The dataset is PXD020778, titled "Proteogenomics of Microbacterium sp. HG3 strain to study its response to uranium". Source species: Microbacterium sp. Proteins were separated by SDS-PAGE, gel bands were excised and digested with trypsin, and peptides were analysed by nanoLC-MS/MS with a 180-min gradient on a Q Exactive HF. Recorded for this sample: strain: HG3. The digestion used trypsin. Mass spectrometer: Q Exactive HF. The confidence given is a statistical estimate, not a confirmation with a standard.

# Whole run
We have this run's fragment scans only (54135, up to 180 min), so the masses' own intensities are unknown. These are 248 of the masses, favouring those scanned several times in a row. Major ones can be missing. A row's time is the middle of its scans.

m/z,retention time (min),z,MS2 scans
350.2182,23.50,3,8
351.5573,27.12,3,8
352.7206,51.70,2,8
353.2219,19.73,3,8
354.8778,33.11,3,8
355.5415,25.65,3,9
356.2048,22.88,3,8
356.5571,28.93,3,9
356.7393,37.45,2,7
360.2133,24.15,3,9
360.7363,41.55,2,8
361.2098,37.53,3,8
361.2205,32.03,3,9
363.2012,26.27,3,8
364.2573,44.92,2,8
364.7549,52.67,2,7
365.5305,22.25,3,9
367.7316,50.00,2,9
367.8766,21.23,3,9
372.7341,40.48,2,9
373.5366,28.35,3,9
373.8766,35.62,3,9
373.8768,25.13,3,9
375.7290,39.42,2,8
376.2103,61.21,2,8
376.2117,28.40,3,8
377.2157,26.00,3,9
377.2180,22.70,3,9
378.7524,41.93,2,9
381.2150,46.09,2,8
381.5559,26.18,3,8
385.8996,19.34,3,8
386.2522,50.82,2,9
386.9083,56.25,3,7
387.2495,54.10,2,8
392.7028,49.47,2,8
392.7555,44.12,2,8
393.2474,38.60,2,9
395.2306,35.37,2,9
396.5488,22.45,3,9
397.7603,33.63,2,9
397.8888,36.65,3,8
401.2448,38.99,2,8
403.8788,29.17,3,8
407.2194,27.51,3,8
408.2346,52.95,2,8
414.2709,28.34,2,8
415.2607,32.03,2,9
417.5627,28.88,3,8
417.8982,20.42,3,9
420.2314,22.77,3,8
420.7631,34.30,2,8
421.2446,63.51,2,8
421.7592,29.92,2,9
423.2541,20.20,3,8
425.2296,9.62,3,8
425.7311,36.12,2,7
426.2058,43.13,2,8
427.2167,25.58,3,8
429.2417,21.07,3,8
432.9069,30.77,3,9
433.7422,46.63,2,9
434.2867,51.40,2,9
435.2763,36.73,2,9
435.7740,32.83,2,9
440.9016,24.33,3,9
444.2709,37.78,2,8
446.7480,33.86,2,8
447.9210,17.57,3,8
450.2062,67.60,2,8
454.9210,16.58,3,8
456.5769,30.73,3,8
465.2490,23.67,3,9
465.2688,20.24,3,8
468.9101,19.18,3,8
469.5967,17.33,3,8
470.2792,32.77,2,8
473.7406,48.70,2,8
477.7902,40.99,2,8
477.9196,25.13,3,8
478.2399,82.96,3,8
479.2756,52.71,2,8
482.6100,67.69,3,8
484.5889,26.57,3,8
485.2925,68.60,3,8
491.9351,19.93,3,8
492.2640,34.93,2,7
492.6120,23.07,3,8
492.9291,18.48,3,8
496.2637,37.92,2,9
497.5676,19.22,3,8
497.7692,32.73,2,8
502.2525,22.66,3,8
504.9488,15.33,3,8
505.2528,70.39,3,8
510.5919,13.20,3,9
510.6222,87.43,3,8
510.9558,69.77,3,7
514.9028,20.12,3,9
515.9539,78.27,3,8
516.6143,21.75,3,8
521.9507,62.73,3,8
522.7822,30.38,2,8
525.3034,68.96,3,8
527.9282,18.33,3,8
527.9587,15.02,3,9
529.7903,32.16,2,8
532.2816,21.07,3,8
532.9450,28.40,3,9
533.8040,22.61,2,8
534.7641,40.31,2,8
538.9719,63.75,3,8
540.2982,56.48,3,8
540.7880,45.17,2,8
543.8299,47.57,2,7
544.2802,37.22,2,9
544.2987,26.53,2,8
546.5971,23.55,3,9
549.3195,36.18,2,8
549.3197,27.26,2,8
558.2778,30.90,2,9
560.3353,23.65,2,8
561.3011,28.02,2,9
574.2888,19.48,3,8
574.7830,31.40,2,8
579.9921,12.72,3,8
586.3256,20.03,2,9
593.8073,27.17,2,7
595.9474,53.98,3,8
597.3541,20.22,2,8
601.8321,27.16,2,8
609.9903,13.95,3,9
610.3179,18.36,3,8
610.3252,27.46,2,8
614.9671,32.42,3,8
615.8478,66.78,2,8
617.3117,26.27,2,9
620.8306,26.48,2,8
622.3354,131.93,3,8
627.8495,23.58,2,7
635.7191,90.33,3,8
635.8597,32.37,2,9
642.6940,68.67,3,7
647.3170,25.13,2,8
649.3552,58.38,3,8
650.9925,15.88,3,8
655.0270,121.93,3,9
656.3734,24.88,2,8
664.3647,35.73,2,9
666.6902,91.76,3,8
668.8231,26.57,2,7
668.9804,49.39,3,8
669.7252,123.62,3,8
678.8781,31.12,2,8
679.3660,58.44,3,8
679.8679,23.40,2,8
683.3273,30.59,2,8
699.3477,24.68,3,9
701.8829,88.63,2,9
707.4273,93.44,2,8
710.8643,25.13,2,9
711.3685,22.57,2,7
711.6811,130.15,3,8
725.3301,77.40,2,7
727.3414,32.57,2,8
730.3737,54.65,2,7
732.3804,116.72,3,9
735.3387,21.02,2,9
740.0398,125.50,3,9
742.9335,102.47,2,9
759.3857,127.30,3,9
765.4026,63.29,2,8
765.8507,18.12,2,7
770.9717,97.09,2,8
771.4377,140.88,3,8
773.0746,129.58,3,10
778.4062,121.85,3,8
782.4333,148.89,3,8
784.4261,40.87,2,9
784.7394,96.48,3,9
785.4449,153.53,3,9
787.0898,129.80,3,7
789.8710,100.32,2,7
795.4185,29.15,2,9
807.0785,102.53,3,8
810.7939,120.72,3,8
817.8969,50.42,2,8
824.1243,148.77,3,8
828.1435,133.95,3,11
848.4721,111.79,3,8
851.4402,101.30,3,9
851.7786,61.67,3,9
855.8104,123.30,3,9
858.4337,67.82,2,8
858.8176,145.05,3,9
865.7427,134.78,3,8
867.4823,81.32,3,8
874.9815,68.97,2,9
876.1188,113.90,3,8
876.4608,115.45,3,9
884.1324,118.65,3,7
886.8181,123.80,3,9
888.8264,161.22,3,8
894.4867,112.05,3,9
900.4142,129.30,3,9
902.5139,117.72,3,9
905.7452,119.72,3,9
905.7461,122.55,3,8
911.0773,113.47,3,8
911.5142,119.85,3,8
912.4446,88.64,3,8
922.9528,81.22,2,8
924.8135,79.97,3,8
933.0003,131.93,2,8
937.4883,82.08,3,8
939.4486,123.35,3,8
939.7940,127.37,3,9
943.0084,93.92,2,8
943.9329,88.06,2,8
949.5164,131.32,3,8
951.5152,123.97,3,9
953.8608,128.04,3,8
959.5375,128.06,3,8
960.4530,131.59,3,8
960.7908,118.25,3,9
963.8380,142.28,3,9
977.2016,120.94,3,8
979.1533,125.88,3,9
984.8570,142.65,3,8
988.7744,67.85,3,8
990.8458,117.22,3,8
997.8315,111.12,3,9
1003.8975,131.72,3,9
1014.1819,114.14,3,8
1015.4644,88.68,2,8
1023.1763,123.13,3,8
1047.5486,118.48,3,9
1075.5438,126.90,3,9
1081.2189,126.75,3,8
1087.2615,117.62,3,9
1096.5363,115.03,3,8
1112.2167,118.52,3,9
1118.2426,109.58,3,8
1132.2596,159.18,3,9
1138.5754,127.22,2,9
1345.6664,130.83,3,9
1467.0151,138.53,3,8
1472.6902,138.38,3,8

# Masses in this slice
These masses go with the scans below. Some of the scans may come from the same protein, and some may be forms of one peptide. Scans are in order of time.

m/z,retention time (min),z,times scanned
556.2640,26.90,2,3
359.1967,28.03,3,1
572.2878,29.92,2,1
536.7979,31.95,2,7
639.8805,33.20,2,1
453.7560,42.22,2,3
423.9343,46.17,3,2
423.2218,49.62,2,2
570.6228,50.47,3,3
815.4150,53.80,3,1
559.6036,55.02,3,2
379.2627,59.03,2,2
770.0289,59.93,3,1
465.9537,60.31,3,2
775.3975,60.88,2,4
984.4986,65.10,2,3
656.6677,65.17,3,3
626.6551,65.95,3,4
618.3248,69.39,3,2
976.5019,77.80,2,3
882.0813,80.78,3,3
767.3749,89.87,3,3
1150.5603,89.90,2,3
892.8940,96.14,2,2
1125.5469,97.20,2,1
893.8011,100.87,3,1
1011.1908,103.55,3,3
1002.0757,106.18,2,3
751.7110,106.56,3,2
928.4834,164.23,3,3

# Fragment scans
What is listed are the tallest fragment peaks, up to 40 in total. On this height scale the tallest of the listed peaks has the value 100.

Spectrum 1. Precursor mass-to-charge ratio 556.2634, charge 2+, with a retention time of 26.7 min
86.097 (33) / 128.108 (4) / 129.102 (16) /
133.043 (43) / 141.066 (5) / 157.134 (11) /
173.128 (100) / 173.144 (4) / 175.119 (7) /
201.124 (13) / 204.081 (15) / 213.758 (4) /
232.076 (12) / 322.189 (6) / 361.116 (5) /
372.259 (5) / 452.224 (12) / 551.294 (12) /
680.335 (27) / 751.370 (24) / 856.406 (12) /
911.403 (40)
Suggested sequence: SIC(cam)AEVNYR
P(correct): 99%
Fragment matches: 175.12 y(1), 452.22 y(3), 551.29 y(4), 680.34 y(5), 751.37 y(6), 911.40 y(7), 201.12 b(2), 173.13 a(2), 204.08 internal C(cam)A-CO, 232.08 internal C(cam)A, 361.12 internal C(cam)AE, 86.10 immonium L/I, 133.04 immonium C(cam)

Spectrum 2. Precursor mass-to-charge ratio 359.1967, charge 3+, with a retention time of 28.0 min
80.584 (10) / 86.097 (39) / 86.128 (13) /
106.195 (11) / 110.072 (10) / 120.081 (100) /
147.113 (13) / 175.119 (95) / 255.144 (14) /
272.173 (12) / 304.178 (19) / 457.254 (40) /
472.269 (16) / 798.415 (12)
Suggested sequence: RFPAFANPR
P(correct): 99%
Fragment matches: 175.12 y(1), 272.17 y(2), 457.25 y(4), 304.18 b(2), 472.27 b(4), 255.14 y(2)-NH3, 120.08 immonium F

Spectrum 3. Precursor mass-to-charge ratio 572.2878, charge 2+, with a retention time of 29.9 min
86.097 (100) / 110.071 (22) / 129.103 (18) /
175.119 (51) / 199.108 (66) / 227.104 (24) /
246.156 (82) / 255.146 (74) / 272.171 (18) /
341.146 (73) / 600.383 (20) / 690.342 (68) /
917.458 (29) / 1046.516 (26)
Suggested sequence: PENISLEDAR
P(correct): 99%
Fragment matches: 175.12 y(1), 246.16 y(2), 690.34 y(6), 917.46 y(8), 1046.52 y(9), 227.10 b(2), 341.15 b(3), 199.11 a(2), 86.10 immonium L/I

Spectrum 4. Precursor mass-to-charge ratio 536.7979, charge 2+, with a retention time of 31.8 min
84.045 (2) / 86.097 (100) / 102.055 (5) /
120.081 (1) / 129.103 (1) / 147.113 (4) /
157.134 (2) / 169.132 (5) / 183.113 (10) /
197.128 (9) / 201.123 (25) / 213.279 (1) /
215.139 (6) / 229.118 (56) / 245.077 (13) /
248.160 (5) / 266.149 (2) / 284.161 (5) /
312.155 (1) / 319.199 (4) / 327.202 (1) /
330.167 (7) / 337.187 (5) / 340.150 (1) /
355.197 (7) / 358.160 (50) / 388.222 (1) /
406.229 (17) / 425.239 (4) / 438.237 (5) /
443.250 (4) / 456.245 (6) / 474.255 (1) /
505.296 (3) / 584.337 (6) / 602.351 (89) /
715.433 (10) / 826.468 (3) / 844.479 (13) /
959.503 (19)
Suggested sequence: IDEIPVSATK
P(correct): 99%
Fragment matches: 147.11 y(1), 248.16 y(2), 319.20 y(3), 406.23 y(4), 505.30 y(5), 602.35 y(6), 715.43 y(7), 844.48 y(8), 959.50 y(9), 229.12 b(2), 358.16 b(3), 129.10 y(1)-H2O, 388.22 y(4)-H2O, 584.34 y(6)-H2O, 826.47 y(8)-H2O, 340.15 b(3)-H2O, 201.12 a(2), 330.17 a(3), 169.13 internal PV-CO, 197.13 internal PV, 245.08 internal DE, 266.15 internal PVS-H2O, 284.16 internal PVS, 355.20 internal PVSA, 456.25 internal PVSAT, 84.05 immonium E-H2O, 86.10 immonium L/I, 102.06 immonium E

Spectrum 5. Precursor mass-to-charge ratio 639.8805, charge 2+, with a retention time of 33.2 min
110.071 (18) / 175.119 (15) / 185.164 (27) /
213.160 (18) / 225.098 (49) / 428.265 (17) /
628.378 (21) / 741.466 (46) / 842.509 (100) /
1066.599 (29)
Suggested sequence: LVSHTLSIGPVR
P(correct): 99%
Fragment matches: 175.12 y(1), 428.27 y(4), 628.38 y(6), 741.47 y(7), 842.51 y(8), 1066.60 y(10), 213.16 b(2), 185.16 a(2), 225.10 internal SH, 110.07 immonium H

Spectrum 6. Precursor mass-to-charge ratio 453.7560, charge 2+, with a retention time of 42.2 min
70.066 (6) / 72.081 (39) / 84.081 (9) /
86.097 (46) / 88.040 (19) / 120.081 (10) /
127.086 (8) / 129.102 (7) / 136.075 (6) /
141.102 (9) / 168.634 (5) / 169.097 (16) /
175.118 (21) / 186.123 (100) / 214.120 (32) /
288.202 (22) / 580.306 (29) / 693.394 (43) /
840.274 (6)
Suggested sequence: NVLYEIR
P(correct): 98%
Fragment matches: 175.12 y(1), 288.20 y(2), 580.31 y(4), 693.39 y(5), 214.12 b(2), 186.12 a(2), 72.08 immonium V, 86.10 immonium L/I, 136.08 immonium Y

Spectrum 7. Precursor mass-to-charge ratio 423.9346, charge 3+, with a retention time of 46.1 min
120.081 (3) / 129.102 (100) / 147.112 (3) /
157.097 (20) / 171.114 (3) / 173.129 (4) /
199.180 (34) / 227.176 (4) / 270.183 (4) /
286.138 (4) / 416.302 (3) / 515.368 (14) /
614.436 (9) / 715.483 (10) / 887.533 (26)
Suggested sequence: GVLIGDTVVLRK
P(correct): 99%
Fragment matches: 147.11 y(1), 416.30 y(3), 515.37 y(4), 614.44 y(5), 715.48 y(6), 887.53 y(8), 157.10 b(2), 270.18 b(3), 129.10 a(2), 171.11 internal IG, 199.18 internal LI-CO, 227.18 internal LI, 286.14 internal IGD

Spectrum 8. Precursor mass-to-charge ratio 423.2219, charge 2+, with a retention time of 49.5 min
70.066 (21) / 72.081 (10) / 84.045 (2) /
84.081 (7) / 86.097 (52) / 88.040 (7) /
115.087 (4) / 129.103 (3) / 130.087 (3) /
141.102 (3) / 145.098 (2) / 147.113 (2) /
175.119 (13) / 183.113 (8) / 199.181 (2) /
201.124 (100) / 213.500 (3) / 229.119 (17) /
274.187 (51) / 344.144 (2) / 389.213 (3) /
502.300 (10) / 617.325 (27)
Suggested sequence: DLDLDVR
P(correct): 99%
Fragment matches: 175.12 y(1), 274.19 y(2), 389.21 y(3), 502.30 y(4), 617.33 y(5), 229.12 b(2), 344.14 b(3), 88.04 a(1), 201.12 a(2), 72.08 immonium V, 86.10 immonium L/I

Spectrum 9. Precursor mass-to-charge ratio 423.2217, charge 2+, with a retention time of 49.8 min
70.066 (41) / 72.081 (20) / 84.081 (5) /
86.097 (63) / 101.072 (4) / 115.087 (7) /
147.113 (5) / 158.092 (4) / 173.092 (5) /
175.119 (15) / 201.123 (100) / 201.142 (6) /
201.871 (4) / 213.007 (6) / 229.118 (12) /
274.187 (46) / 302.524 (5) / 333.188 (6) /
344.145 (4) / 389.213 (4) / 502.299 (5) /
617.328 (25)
Same precursor as scan 8 and at about the same time. Shared peaks include scan 8's b(2), b(3), y(1), y(2), y(3), y(4) and y(5).
Suggested sequence: DLDLDVR
P(correct): 99%
Fragment matches: 175.12 y(1), 274.19 y(2), 389.21 y(3), 502.30 y(4), 617.33 y(5), 229.12 b(2), 344.15 b(3), 158.09 y(1)-NH3, 201.12 a(2), 72.08 immonium V, 86.10 immonium L/I

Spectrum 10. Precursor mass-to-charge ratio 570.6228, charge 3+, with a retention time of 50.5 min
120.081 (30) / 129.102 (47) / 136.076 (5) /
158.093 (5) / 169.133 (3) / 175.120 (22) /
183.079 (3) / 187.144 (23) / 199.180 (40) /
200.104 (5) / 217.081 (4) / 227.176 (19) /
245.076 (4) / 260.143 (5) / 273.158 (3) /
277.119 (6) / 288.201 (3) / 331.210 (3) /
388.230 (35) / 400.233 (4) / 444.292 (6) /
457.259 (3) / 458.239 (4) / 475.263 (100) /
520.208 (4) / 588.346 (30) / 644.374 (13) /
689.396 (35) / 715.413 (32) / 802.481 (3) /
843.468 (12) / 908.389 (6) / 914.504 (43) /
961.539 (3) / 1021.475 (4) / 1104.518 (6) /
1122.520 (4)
Suggested sequence: MKFEQDELTISGGVR
P(correct): 98%
Fragment matches: 175.12 y(1), 331.21 y(3), 388.23 y(4), 475.26 y(5), 588.35 y(6), 689.40 y(7), 802.48 y(8), 260.14 b(2), 908.39 b(7), 1021.48 b(8), 1122.52 b(9), 158.09 y(1)-NH3, 457.26 y(5)-H2O, 458.24 y(5)-NH3, 914.50 y(9)-NH3, 1104.52 b(9)-H2O, 217.08 internal DE-CO, 245.08 internal DE, 277.12 internal FE, 520.21 internal FEQD, 120.08 immonium F
Likely interfering peptide: LIAQAAEGVLR [z=2] - 227.18 b(2), 444.29 y(4), 644.37 y(6), 715.41 y(7), 843.47 y(8)

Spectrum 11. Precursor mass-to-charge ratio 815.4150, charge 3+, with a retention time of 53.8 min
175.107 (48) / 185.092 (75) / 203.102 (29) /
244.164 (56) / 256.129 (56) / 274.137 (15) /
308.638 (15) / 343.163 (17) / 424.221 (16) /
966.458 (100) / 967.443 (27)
Suggested sequence: TTASVDAALTSPLHLPHDAAAC(cam)PK
P(correct): 60%
Fragment matches: 244.16 y(2), 966.46 y(9), 203.10 b(2), 274.14 b(3), 185.09 b(2)-H2O, 256.13 b(3)-H2O, 343.16 b(4)-H2O, 175.11 a(2)

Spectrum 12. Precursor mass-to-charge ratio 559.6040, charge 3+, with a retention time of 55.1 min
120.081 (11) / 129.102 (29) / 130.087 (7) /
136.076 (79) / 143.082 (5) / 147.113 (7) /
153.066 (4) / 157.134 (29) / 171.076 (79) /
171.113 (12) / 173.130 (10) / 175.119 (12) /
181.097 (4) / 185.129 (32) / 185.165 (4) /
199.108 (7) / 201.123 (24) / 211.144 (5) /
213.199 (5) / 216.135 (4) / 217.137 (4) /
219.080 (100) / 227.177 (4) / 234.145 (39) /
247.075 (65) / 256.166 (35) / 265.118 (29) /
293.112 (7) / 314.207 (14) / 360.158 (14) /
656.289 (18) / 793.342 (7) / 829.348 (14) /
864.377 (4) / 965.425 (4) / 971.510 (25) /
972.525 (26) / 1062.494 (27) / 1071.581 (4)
Suggested sequence: DMLAALPTAHGYSDSK
P(correct): 99%
Fragment matches: 147.11 y(1), 234.15 y(2), 656.29 y(6), 793.34 y(7), 864.38 y(8), 965.43 y(9), 1062.49 y(10), 247.08 b(2), 360.16 b(3), 129.10 y(1)-H2O, 130.09 y(1)-NH3, 216.14 y(2)-H2O, 219.08 a(2), 143.08 internal AA, 157.13 internal LA-CO, 171.11 internal PT-CO, 181.10 internal PT-H2O, 185.13 internal LA, 199.11 internal PT, 211.14 internal LP, 256.17 internal LAA, 136.08 immonium Y

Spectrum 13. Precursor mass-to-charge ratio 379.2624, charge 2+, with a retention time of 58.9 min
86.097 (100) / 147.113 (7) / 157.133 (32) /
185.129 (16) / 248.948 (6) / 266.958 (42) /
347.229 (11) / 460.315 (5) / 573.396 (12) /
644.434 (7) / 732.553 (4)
Suggested sequence: LAILSLK
P(correct): 80%
Runners-up: LALLSIK - 20%
Fragment matches for the leading candidate: 147.11 y(1), 347.23 y(3), 460.32 y(4), 573.40 y(5), 644.43 y(6), 185.13 b(2), 157.13 a(2), 86.10 immonium L/I

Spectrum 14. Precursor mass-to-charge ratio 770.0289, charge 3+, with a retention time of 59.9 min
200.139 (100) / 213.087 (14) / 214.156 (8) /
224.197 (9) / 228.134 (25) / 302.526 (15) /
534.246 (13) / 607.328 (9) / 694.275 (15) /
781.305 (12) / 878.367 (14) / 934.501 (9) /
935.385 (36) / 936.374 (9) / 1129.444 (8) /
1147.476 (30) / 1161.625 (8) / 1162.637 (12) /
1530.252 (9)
Suggested sequence: NIGEIGHIIVDPDGPSC(cam)AC(cam)GAR
P(correct): 90%
Fragment matches: 534.25 y(5), 694.28 y(6), 781.31 y(7), 878.37 y(8), 935.39 y(9), 1147.48 y(11), 228.13 b(2), 1161.63 b(11), 1129.44 y(11)-H2O, 200.14 a(2), 213.09 internal DP, 1162.64 b(11) iso1

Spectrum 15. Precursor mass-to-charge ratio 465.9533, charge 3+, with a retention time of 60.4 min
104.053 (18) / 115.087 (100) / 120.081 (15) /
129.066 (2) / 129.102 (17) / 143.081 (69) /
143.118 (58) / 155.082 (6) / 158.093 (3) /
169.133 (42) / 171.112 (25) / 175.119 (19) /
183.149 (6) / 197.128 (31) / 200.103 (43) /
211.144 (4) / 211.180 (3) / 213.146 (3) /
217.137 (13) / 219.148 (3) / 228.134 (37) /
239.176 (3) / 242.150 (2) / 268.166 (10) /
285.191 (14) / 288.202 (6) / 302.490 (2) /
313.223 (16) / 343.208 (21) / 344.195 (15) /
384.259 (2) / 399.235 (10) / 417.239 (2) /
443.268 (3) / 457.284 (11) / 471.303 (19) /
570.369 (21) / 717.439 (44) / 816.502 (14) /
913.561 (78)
Suggested sequence: AAGLGLPVFVKPAR
P(correct): 99%
Fragment matches: 175.12 y(1), 343.21 y(3), 471.30 y(4), 570.37 y(5), 717.44 y(6), 816.50 y(7), 913.56 y(8), 457.28 y(8) 2+, 143.08 b(2), 200.10 b(3), 158.09 y(1)-NH3, 115.09 a(2), 129.07 internal AG, 143.12 internal GL-CO, 169.13 internal PV-CO, 171.11 internal GL, 183.15 internal LP-CO, 197.13 internal PV, 211.14 internal LP, 228.13 internal GLG, 242.15 internal AGL, 268.17 internal GLP, 344.20 internal PVF, 443.27 internal PVFV, 120.08 immonium F

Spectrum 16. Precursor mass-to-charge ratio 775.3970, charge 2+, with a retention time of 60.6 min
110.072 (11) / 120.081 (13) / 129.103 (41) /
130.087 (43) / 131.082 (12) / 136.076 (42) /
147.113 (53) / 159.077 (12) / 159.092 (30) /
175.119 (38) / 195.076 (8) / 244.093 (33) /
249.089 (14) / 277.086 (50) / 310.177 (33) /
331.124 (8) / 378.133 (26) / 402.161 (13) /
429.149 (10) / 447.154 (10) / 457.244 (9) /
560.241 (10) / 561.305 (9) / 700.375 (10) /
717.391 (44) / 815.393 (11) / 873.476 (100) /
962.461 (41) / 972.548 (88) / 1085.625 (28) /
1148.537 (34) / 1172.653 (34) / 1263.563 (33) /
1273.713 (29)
Suggested sequence: M(ox)ETSIVGVGVGITDR
P(correct): 99%
Fragment matches: 175.12 y(1), 561.31 y(5), 717.39 y(7), 873.48 y(9), 972.55 y(10), 1085.63 y(11), 1172.65 y(12), 1273.71 y(13), 277.09 b(2), 378.13 b(3), 447.15 b(4)-H2O, 560.24 b(5)-H2O, 815.39 b(8)-H2O, 249.09 a(2)
Likely interfering peptide: ASQDWFDKDFYK [z=2] - 147.11 y(1), 159.08 b(2), 310.18 y(2), 402.16 b(4), 457.24 y(3), 962.46 y(7), 1148.54 y(8), 1263.56 y(9)

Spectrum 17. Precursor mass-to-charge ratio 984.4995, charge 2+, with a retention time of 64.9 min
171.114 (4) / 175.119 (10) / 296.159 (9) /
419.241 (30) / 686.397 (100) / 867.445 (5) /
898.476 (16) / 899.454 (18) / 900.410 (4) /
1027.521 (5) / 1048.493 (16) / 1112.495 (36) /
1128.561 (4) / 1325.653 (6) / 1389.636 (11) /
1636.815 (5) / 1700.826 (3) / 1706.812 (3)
Suggested sequence: VAPPTINM(ox)TEPDPAVPFR
P(correct): 99%
Fragment matches: 175.12 y(1), 419.24 y(3), 686.40 y(6), 898.48 y(8), 1027.52 y(9), 1128.56 y(10), 1389.64 y(12), 1700.83 y(15), 899.45 y(16) 2+, 171.11 b(2), 1325.65 y(12)-CH4SO, 867.45 y(16)-CH4SO 2+, 296.16 internal PPT

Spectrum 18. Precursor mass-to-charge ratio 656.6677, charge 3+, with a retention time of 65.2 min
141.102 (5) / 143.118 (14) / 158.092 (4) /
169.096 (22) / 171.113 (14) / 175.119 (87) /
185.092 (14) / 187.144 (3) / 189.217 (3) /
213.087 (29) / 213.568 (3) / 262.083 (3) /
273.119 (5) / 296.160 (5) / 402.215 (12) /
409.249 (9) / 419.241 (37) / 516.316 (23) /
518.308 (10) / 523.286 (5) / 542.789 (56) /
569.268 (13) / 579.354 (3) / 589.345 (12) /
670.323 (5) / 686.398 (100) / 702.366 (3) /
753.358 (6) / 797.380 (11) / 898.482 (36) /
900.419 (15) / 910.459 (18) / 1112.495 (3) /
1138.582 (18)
The same neutral mass as scan 17, at another charge and at about the same time. The peaks in common include scan 17's b(2), y(1), y(3), y(6) and y(8).
Suggested sequence: VAPPTINM(ox)TEPDPAVPFR
P(correct): 90%
Fragment matches: 175.12 y(1), 419.24 y(3), 518.31 y(4), 589.35 y(5), 686.40 y(6), 898.48 y(8), 171.11 b(2), 579.35 b(6), 158.09 y(1)-NH3, 402.22 y(3)-NH3, 143.12 a(2), 141.10 internal AP-CO, 169.10 internal AP, 185.09 internal PD-CO, 213.09 internal PD, 296.16 internal PPT, 523.29 internal PPTIN, 670.32 internal PPTINM(ox)

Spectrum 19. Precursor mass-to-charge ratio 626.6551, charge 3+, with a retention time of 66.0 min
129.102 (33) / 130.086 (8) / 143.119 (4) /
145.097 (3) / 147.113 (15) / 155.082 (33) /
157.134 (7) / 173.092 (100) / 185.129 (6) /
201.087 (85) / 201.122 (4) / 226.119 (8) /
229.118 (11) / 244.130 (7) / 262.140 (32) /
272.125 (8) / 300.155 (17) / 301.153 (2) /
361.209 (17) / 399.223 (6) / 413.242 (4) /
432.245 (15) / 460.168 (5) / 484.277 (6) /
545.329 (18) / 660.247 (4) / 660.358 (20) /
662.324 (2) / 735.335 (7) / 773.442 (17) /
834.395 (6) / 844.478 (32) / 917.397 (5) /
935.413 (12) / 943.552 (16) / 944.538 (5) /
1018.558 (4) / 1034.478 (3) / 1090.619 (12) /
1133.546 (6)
Suggested sequence: AEATDGDKFVALDLAVDK
P(correct): 99%
Fragment matches: 147.11 y(1), 262.14 y(2), 361.21 y(3), 432.25 y(4), 545.33 y(5), 660.36 y(6), 773.44 y(7), 844.48 y(8), 943.55 y(9), 1090.62 y(10), 201.09 b(2), 272.13 b(3), 660.25 b(7), 935.41 b(9), 1034.48 b(10), 129.10 y(1)-H2O, 130.09 y(1)-NH3, 917.40 b(9)-H2O, 173.09 a(2), 244.13 a(3), 157.13 internal AL-CO, 185.13 internal AL, 201.12 internal LD-CO, 229.12 internal LD, 300.16 internal ALD, 301.15 internal GDK, 399.22 internal VALD, 413.24 internal ALDL

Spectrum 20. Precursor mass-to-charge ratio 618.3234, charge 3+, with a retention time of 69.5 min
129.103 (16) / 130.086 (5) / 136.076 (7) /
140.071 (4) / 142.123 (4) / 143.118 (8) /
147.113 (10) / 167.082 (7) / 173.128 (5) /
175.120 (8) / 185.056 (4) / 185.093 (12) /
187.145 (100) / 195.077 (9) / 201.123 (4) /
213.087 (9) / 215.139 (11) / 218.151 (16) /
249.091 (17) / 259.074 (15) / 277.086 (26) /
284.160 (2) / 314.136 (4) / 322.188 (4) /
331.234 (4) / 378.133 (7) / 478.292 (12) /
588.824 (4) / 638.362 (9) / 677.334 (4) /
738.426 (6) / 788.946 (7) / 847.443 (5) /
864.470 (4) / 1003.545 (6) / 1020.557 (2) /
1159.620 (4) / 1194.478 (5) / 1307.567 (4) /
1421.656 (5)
Against scan 16, this peptide measures about 303.17 Da heavier. Shared peaks include scan 16's b(2), b(3) and y(1). Shifted by that mass: that scan's y(5) to 864.47 (y(7) here), y(7) to 1020.56 (y(9) here).
Suggested sequence: M(ox)ETSIVGVGVGITDRFR
P(correct): 99%
Fragment matches: 175.12 y(1), 322.19 y(2), 478.29 y(3), 864.47 y(7), 1020.56 y(9), 588.82 y(11) 2+, 638.36 y(12) 2+, 738.43 y(14) 2+, 788.95 y(15) 2+, 277.09 b(2), 378.13 b(3), 1159.62 b(12), 677.33 y(5)-NH3, 847.44 y(7)-NH3, 1003.55 y(9)-NH3, 213.09 b(2)-CH4SO, 259.07 b(2)-H2O, 314.14 b(3)-CH4SO, 249.09 a(2)

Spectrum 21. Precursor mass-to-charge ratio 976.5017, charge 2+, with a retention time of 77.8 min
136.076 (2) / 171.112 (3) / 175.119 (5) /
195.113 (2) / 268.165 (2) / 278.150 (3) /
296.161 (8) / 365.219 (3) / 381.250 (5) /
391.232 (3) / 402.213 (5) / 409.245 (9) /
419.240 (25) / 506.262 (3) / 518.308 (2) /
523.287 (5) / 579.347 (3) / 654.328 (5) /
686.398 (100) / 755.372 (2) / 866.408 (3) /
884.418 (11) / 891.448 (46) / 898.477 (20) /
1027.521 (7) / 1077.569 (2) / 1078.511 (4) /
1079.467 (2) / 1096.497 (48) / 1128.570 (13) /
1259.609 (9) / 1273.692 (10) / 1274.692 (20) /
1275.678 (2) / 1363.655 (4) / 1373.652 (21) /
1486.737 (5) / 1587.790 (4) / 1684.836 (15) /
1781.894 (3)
Against scan 18, the neutral mass is about 15.99 Da lighter. Recurring here: scan 18's b(2), b(6), y(1), y(3), y(4), y(6) and y(8).
Suggested sequence: VAPPTINMTEPDPAVPFR
P(correct): 99%
Fragment matches: 175.12 y(1), 419.24 y(3), 518.31 y(4), 686.40 y(6), 898.48 y(8), 1027.52 y(9), 1128.57 y(10), 1259.61 y(11), 1373.65 y(12), 1486.74 y(13), 1587.79 y(14), 1684.84 y(15), 1781.89 y(16), 891.45 y(16) 2+, 171.11 b(2), 268.17 b(3), 365.22 b(4), 579.35 b(6), 1363.66 b(13), 402.21 y(3)-NH3, 195.11 internal PP, 278.15 internal PPT-H2O, 296.16 internal PPT, 409.25 internal PPTI, 523.29 internal PPTIN, 654.33 internal PPTINM

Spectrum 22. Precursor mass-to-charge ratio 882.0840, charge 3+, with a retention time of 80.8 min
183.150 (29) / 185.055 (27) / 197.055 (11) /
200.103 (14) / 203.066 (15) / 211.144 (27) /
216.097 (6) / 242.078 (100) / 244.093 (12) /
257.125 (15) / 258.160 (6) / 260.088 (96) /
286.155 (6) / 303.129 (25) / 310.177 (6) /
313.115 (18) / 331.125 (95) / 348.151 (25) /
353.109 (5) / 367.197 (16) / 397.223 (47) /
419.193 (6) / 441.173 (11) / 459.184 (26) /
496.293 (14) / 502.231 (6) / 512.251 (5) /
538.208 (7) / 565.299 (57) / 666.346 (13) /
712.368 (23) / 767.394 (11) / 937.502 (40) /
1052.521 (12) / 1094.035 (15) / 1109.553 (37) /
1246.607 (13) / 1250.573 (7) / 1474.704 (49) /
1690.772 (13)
Suggested sequence: not identified

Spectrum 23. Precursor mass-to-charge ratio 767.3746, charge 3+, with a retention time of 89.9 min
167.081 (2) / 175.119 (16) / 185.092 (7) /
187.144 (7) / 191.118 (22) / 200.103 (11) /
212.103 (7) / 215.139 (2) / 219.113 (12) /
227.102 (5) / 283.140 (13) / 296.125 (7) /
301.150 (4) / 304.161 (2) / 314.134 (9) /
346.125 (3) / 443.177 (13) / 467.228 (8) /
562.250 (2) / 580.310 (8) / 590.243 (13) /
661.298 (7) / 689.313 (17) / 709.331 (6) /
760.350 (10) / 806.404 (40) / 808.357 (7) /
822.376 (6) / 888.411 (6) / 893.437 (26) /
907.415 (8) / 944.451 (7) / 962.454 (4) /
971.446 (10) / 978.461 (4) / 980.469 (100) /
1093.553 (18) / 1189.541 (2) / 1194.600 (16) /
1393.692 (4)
Suggested sequence: FAPSEEFVAQTISSPELYER
P(correct): 99%
Fragment matches: 175.12 y(1), 304.16 y(2), 467.23 y(3), 580.31 y(4), 806.40 y(6), 893.44 y(7), 980.47 y(8), 1093.55 y(9), 1194.60 y(10), 1393.69 y(12), 219.11 b(2), 808.36 b(7), 907.42 b(8), 978.46 b(9), 962.45 y(8)-H2O, 1189.54 b(11)-H2O, 191.12 a(2), 167.08 internal PS-H2O, 185.09 internal PS, 187.14 internal TI-CO, 200.10 internal AQ, 215.14 internal TI, 227.10 internal PE, 283.14 internal AQT-H2O, 296.13 internal PSE-H2O, 301.15 internal AQT, 314.13 internal PSE, 346.13 internal SEE, 443.18 internal PSEE, 590.24 internal PSEEF, 689.31 internal PSEEFV

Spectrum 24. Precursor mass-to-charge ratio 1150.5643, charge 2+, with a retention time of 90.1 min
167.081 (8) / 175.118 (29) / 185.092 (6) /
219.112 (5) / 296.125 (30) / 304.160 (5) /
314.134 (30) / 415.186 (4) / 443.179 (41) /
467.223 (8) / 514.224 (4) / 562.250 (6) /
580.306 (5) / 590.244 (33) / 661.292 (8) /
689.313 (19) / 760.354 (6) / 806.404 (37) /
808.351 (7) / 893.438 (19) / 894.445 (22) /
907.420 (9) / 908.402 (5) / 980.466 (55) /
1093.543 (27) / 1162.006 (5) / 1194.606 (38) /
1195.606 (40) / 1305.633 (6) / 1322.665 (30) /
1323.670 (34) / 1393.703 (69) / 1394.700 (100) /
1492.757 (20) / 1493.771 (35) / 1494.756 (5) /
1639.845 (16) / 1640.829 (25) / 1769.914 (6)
Same neutral mass as scan 23, at another charge and at about the same time. The peaks in common include scan 23's y(3), y(4), y(6), y(7), y(8), y(9), y(10) and y(12).
Suggested sequence: FAPSEEFVAQTISSPELYER
P(correct): 90%
Fragment matches: 175.12 y(1), 304.16 y(2), 467.22 y(3), 580.31 y(4), 806.40 y(6), 893.44 y(7), 980.47 y(8), 1093.54 y(9), 1194.61 y(10), 1322.67 y(11), 1393.70 y(12), 1492.76 y(13), 1639.85 y(14), 219.11 b(2), 661.29 b(6), 808.35 b(7), 907.42 b(8), 1305.63 y(11)-NH3, 514.22 b(5)-H2O, 167.08 internal PS-H2O, 185.09 internal PS, 296.13 internal PSE-H2O, 314.13 internal PSE, 443.18 internal PSEE, 590.24 internal PSEEF, 689.31 internal PSEEFV, 894.45 y(7) iso1, 1195.61 y(10) iso1, 1323.67 y(11) iso1, 1394.70 y(12) iso1, 1493.77 y(13) iso1

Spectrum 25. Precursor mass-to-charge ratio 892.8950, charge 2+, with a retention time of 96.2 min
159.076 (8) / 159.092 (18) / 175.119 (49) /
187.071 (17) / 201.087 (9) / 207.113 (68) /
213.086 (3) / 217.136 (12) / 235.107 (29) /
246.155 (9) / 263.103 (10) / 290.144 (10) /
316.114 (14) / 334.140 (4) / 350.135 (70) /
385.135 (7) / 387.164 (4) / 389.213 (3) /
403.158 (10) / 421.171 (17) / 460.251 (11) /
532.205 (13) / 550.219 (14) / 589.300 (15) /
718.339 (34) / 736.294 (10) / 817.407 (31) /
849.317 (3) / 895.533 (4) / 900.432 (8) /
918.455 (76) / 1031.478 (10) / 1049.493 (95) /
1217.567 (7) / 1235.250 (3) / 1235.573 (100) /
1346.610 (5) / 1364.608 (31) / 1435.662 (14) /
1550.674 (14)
Suggested sequence: SFDAEWMTVEEAVDR
P(correct): 99%
Fragment matches: 175.12 y(1), 290.14 y(2), 389.21 y(3), 460.25 y(4), 589.30 y(5), 718.34 y(6), 817.41 y(7), 918.46 y(8), 1049.49 y(9), 1235.57 y(10), 1364.61 y(11), 1435.66 y(12), 1550.67 y(13), 235.11 b(2), 350.14 b(3), 421.17 b(4), 550.22 b(5), 736.29 b(6), 900.43 y(8)-H2O, 1031.48 y(9)-H2O, 1217.57 y(10)-H2O, 1346.61 y(11)-H2O, 403.16 b(4)-H2O, 532.21 b(5)-H2O, 849.32 b(7)-H2O, 207.11 a(2), 159.08 internal DA-CO, 187.07 internal DA, 201.09 internal AE, 263.10 internal FD, 316.11 internal DAE, 334.14 internal FDA, 387.16 internal AEW, 159.09 immonium W

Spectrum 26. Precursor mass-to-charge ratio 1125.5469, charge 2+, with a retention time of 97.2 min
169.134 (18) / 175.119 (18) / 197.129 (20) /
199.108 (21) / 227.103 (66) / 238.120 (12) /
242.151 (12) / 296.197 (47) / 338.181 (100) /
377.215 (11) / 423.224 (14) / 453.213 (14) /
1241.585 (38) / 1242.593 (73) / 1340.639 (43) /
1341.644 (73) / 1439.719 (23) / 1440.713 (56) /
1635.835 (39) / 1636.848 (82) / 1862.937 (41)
Suggested sequence: ETASPEPVVVFDNDALLDYR
P(correct): 90%
Fragment matches: 175.12 y(1), 338.18 y(2), 453.21 y(3), 1241.59 y(10), 1340.64 y(11), 1439.72 y(12), 1635.84 y(14), 296.20 internal PVV, 423.22 internal PEPV

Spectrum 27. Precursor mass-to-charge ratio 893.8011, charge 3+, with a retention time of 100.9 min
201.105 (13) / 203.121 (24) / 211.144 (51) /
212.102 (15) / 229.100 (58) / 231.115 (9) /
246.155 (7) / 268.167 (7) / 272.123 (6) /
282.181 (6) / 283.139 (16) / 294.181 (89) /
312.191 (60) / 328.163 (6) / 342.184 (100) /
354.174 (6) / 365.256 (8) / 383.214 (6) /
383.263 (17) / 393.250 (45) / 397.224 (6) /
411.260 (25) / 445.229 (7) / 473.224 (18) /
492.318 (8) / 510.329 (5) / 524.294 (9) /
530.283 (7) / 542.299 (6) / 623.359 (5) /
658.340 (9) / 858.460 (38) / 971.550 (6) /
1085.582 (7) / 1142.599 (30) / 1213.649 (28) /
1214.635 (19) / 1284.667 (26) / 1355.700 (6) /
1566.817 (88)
Suggested sequence: VMPLTVPMLMPNAAAGNLSLQFHAR
P(correct): 99%
Fragment matches: 246.16 y(2), 383.21 y(3), 530.28 y(4), 658.34 y(5), 858.46 y(7), 971.55 y(8), 1085.58 y(9), 1142.60 y(10), 1213.65 y(11), 1284.67 y(12), 1355.70 y(13), 1566.82 y(15), 231.12 b(2), 328.16 b(3), 542.30 b(5), 524.29 b(5)-H2O, 623.36 b(6)-H2O, 203.12 a(2), 283.14 internal PNA, 294.18 internal PLT-H2O, 312.19 internal PLT, 342.18 internal MPL, 354.17 internal PNAA, 411.26 internal PLTV, 473.22 internal PMLM

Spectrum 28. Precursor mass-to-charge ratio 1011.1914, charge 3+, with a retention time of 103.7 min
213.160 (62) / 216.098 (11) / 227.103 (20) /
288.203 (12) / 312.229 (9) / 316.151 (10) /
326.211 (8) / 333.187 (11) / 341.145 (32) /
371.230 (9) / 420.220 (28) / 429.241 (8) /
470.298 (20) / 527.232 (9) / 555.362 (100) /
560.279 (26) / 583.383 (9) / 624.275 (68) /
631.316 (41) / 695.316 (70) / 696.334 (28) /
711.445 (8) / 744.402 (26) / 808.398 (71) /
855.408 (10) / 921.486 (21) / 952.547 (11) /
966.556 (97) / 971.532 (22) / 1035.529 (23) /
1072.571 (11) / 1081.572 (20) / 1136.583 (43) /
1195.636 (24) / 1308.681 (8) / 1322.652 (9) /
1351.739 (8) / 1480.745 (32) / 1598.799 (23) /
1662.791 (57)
Suggested sequence: IVVTGIGATSAIGGTAPENWTNLLAGM(ox)SGTR
P(correct): 99%
Fragment matches: 333.19 y(3), 420.22 y(4), 624.28 y(6), 695.32 y(7), 808.40 y(8), 921.49 y(9), 1035.53 y(10), 1136.58 y(11), 1322.65 y(12), 1662.79 y(15), 213.16 b(2), 312.23 b(3), 470.30 b(5), 583.38 b(6), 711.45 b(8), 631.32 y(7)-CH4SO, 744.40 y(8)-CH4SO, 971.53 y(10)-CH4SO, 1072.57 y(11)-CH4SO, 560.28 y(11)-NH3 2+, 1598.80 y(15)-CH4SO, 952.55 b(11)-H2O, 216.10 internal TN, 227.10 internal PE, 341.15 internal PEN, 371.23 internal VTGI

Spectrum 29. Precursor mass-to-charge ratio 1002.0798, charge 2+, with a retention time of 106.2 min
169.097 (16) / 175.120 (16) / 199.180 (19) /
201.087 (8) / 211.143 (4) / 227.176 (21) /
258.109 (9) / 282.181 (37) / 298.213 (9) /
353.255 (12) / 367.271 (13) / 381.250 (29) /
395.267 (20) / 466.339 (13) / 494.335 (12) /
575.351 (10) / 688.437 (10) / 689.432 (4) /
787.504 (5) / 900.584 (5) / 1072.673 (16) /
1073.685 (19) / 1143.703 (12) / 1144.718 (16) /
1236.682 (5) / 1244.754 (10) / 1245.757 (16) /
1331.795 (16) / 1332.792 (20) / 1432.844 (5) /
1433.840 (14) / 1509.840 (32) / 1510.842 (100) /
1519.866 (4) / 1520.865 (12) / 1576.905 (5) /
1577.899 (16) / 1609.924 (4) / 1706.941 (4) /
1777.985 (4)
Suggested sequence: LLAEGSTSTAATLVITSLVR
P(correct): 90%
Fragment matches: 175.12 y(1), 575.35 y(5), 688.44 y(6), 787.50 y(7), 900.58 y(8), 1072.67 y(10), 1143.70 y(11), 1244.75 y(12), 1331.80 y(13), 1432.84 y(14), 1519.87 y(15), 1576.91 y(16), 227.18 b(2), 298.21 b(3), 199.18 a(2), 258.11 internal AEG, 1073.69 y(10) iso1, 1332.79 y(13) iso1

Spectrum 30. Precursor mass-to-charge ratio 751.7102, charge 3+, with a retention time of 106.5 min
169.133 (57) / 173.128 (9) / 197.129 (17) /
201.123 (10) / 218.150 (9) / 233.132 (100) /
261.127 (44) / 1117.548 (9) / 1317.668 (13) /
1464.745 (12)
Suggested sequence: M(ox)LSLDNVFSIDELREWAAK
P(correct): 90%
Fragment matches: 218.15 y(2), 1317.67 y(11), 1464.75 y(12), 261.13 b(2), 201.12 y(2)-NH3, 197.13 b(2)-CH4SO, 233.13 a(2)

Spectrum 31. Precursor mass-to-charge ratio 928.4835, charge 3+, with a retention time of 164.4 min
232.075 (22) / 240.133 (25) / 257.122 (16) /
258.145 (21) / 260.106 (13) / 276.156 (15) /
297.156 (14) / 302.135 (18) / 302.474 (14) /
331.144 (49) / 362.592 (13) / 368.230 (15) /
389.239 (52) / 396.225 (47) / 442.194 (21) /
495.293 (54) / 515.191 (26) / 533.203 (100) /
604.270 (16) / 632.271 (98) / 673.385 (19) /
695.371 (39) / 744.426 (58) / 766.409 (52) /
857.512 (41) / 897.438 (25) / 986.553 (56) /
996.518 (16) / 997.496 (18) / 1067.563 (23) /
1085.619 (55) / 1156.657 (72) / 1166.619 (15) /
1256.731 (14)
Suggested sequence: SDVC(cam)AVPAAGVVAEAMVAVELANAVLEK
P(correct): 90%
Fragment matches: 276.16 y(2), 389.24 y(3), 673.39 y(6), 744.43 y(7), 857.51 y(8), 986.55 y(9), 1085.62 y(10), 1156.66 y(11), 302.14 b(3), 533.20 b(5), 632.27 b(6), 258.15 y(2)-H2O, 515.19 b(5)-H2O, 232.08 internal C(cam)A, 240.13 internal PAA, 257.12 internal ANA, 260.11 internal VC(cam), 297.16 internal PAAG, 331.14 internal VC(cam)A, 396.23 internal PAAGV, 495.29 internal PAAGVV

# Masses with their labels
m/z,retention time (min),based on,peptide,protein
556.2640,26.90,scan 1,SIC(cam)AEVNYR,-
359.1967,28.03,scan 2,RFPAFANPR,ligA
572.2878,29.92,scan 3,PENISLEDAR,ligA
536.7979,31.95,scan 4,IDEIPVSATK,3-oxoacyl-[acyl-carrier-protein] synthase 2 (A0AAJ6AT20)
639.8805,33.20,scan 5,LVSHTLSIGPVR,aroC
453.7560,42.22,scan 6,NVLYEIR,Pyridoxal phosphate-dependent aminotransferase (A0ACD4B2R4)
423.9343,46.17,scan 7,GVLIGDTVVLRK,ligA
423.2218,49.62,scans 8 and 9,DLDLDVR,panC
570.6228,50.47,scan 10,MKFEQDELTISGGVR,aroC
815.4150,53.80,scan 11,TTASVDAALTSPLHLPHDAAAC(cam)PK (uncertain),-
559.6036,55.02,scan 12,DMLAALPTAHGYSDSK,Pyridoxal phosphate-dependent aminotransferase (A0ACD4B2R4)
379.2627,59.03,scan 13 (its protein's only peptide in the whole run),LAILSLK (I or L uncertain),Efflux RND transporter permease subunit (A0AAD3X0N3) (rests on one peptide)
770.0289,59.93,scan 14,NIGEIGHIIVDPDGPSC(cam)AC(cam)GAR,-
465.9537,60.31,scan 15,AAGLGLPVFVKPAR,-
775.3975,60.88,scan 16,M(ox)ETSIVGVGVGITDR,raiA
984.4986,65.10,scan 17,VAPPTINM(ox)TEPDPAVPFR,3-oxoacyl-[acyl-carrier-protein] synthase 2 (A0AAJ6AT20)
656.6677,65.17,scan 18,VAPPTINM(ox)TEPDPAVPFR,3-oxoacyl-[acyl-carrier-protein] synthase 2 (A0AAJ6AT20)
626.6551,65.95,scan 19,AEATDGDKFVALDLAVDK,raiA
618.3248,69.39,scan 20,M(ox)ETSIVGVGVGITDRFR,raiA
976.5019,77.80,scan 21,VAPPTINMTEPDPAVPFR,3-oxoacyl-[acyl-carrier-protein] synthase 2 (A0AAJ6AT20)
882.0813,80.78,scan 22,not assigned,-
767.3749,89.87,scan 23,FAPSEEFVAQTISSPELYER,-
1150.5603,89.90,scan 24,FAPSEEFVAQTISSPELYER,-
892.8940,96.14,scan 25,SFDAEWMTVEEAVDR,raiA
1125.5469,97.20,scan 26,ETASPEPVVVFDNDALLDYR,-
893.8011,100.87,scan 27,VMPLTVPMLMPNAAAGNLSLQFHAR,3-oxoacyl-[acyl-carrier-protein] synthase 2 (A0AAJ6AT20)
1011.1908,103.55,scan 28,IVVTGIGATSAIGGTAPENWTNLLAGM(ox)SGTR,3-oxoacyl-[acyl-carrier-protein] synthase 2 (A0AAJ6AT20)
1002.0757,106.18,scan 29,LLAEGSTSTAATLVITSLVR,-
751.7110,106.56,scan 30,M(ox)LSLDNVFSIDELREWAAK,ligA
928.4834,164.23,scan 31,SDVC(cam)AVPAAGVVAEAMVAVELANAVLEK,aroC

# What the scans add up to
- Scans 2, 3, 7 and 30: 4 peptides of DNA ligase (ligA, A0AAJ5SGP7, Microbacterium maritypicum). These scans cover residues 2-11, 85-103, 229-237 and 413-424 of its 777 residues.
- Scans 4, 17, 18, 21, 27 and 28: 4 peptides of 3-oxoacyl-[acyl-carrier-protein] synthase 2 (PWF71_07505, A0AAJ6AT20, Microbacterium maritypicum). These scans cover residues 5-35, 128-152, 325-334 and 360-377 of its 412 residues.
- Scans 5, 10 and 31: 3 peptides of Chorismate synthase (aroC, A0AAJ5VEA1, Microbacterium maritypicum). These scans cover residues 50-64, 161-172 and 341-368 of its 409 residues.
- Scans 6 and 12: 2 peptides of Pyridoxal phosphate-dependent aminotransferase (NMQ05_11260, A0ACD4B2R4, Microbacterium maritypicum). These scans cover residues 15-21 and 60-75 of its 408 residues.
- Scans 16, 19, 20 and 25: 4 peptides of Ribosome hibernation promoting factor (raiA, A0AAD3X458, Microbacterium maritypicum). These scans cover residues 1-17, 69-86 and 157-171 of its 218 residues.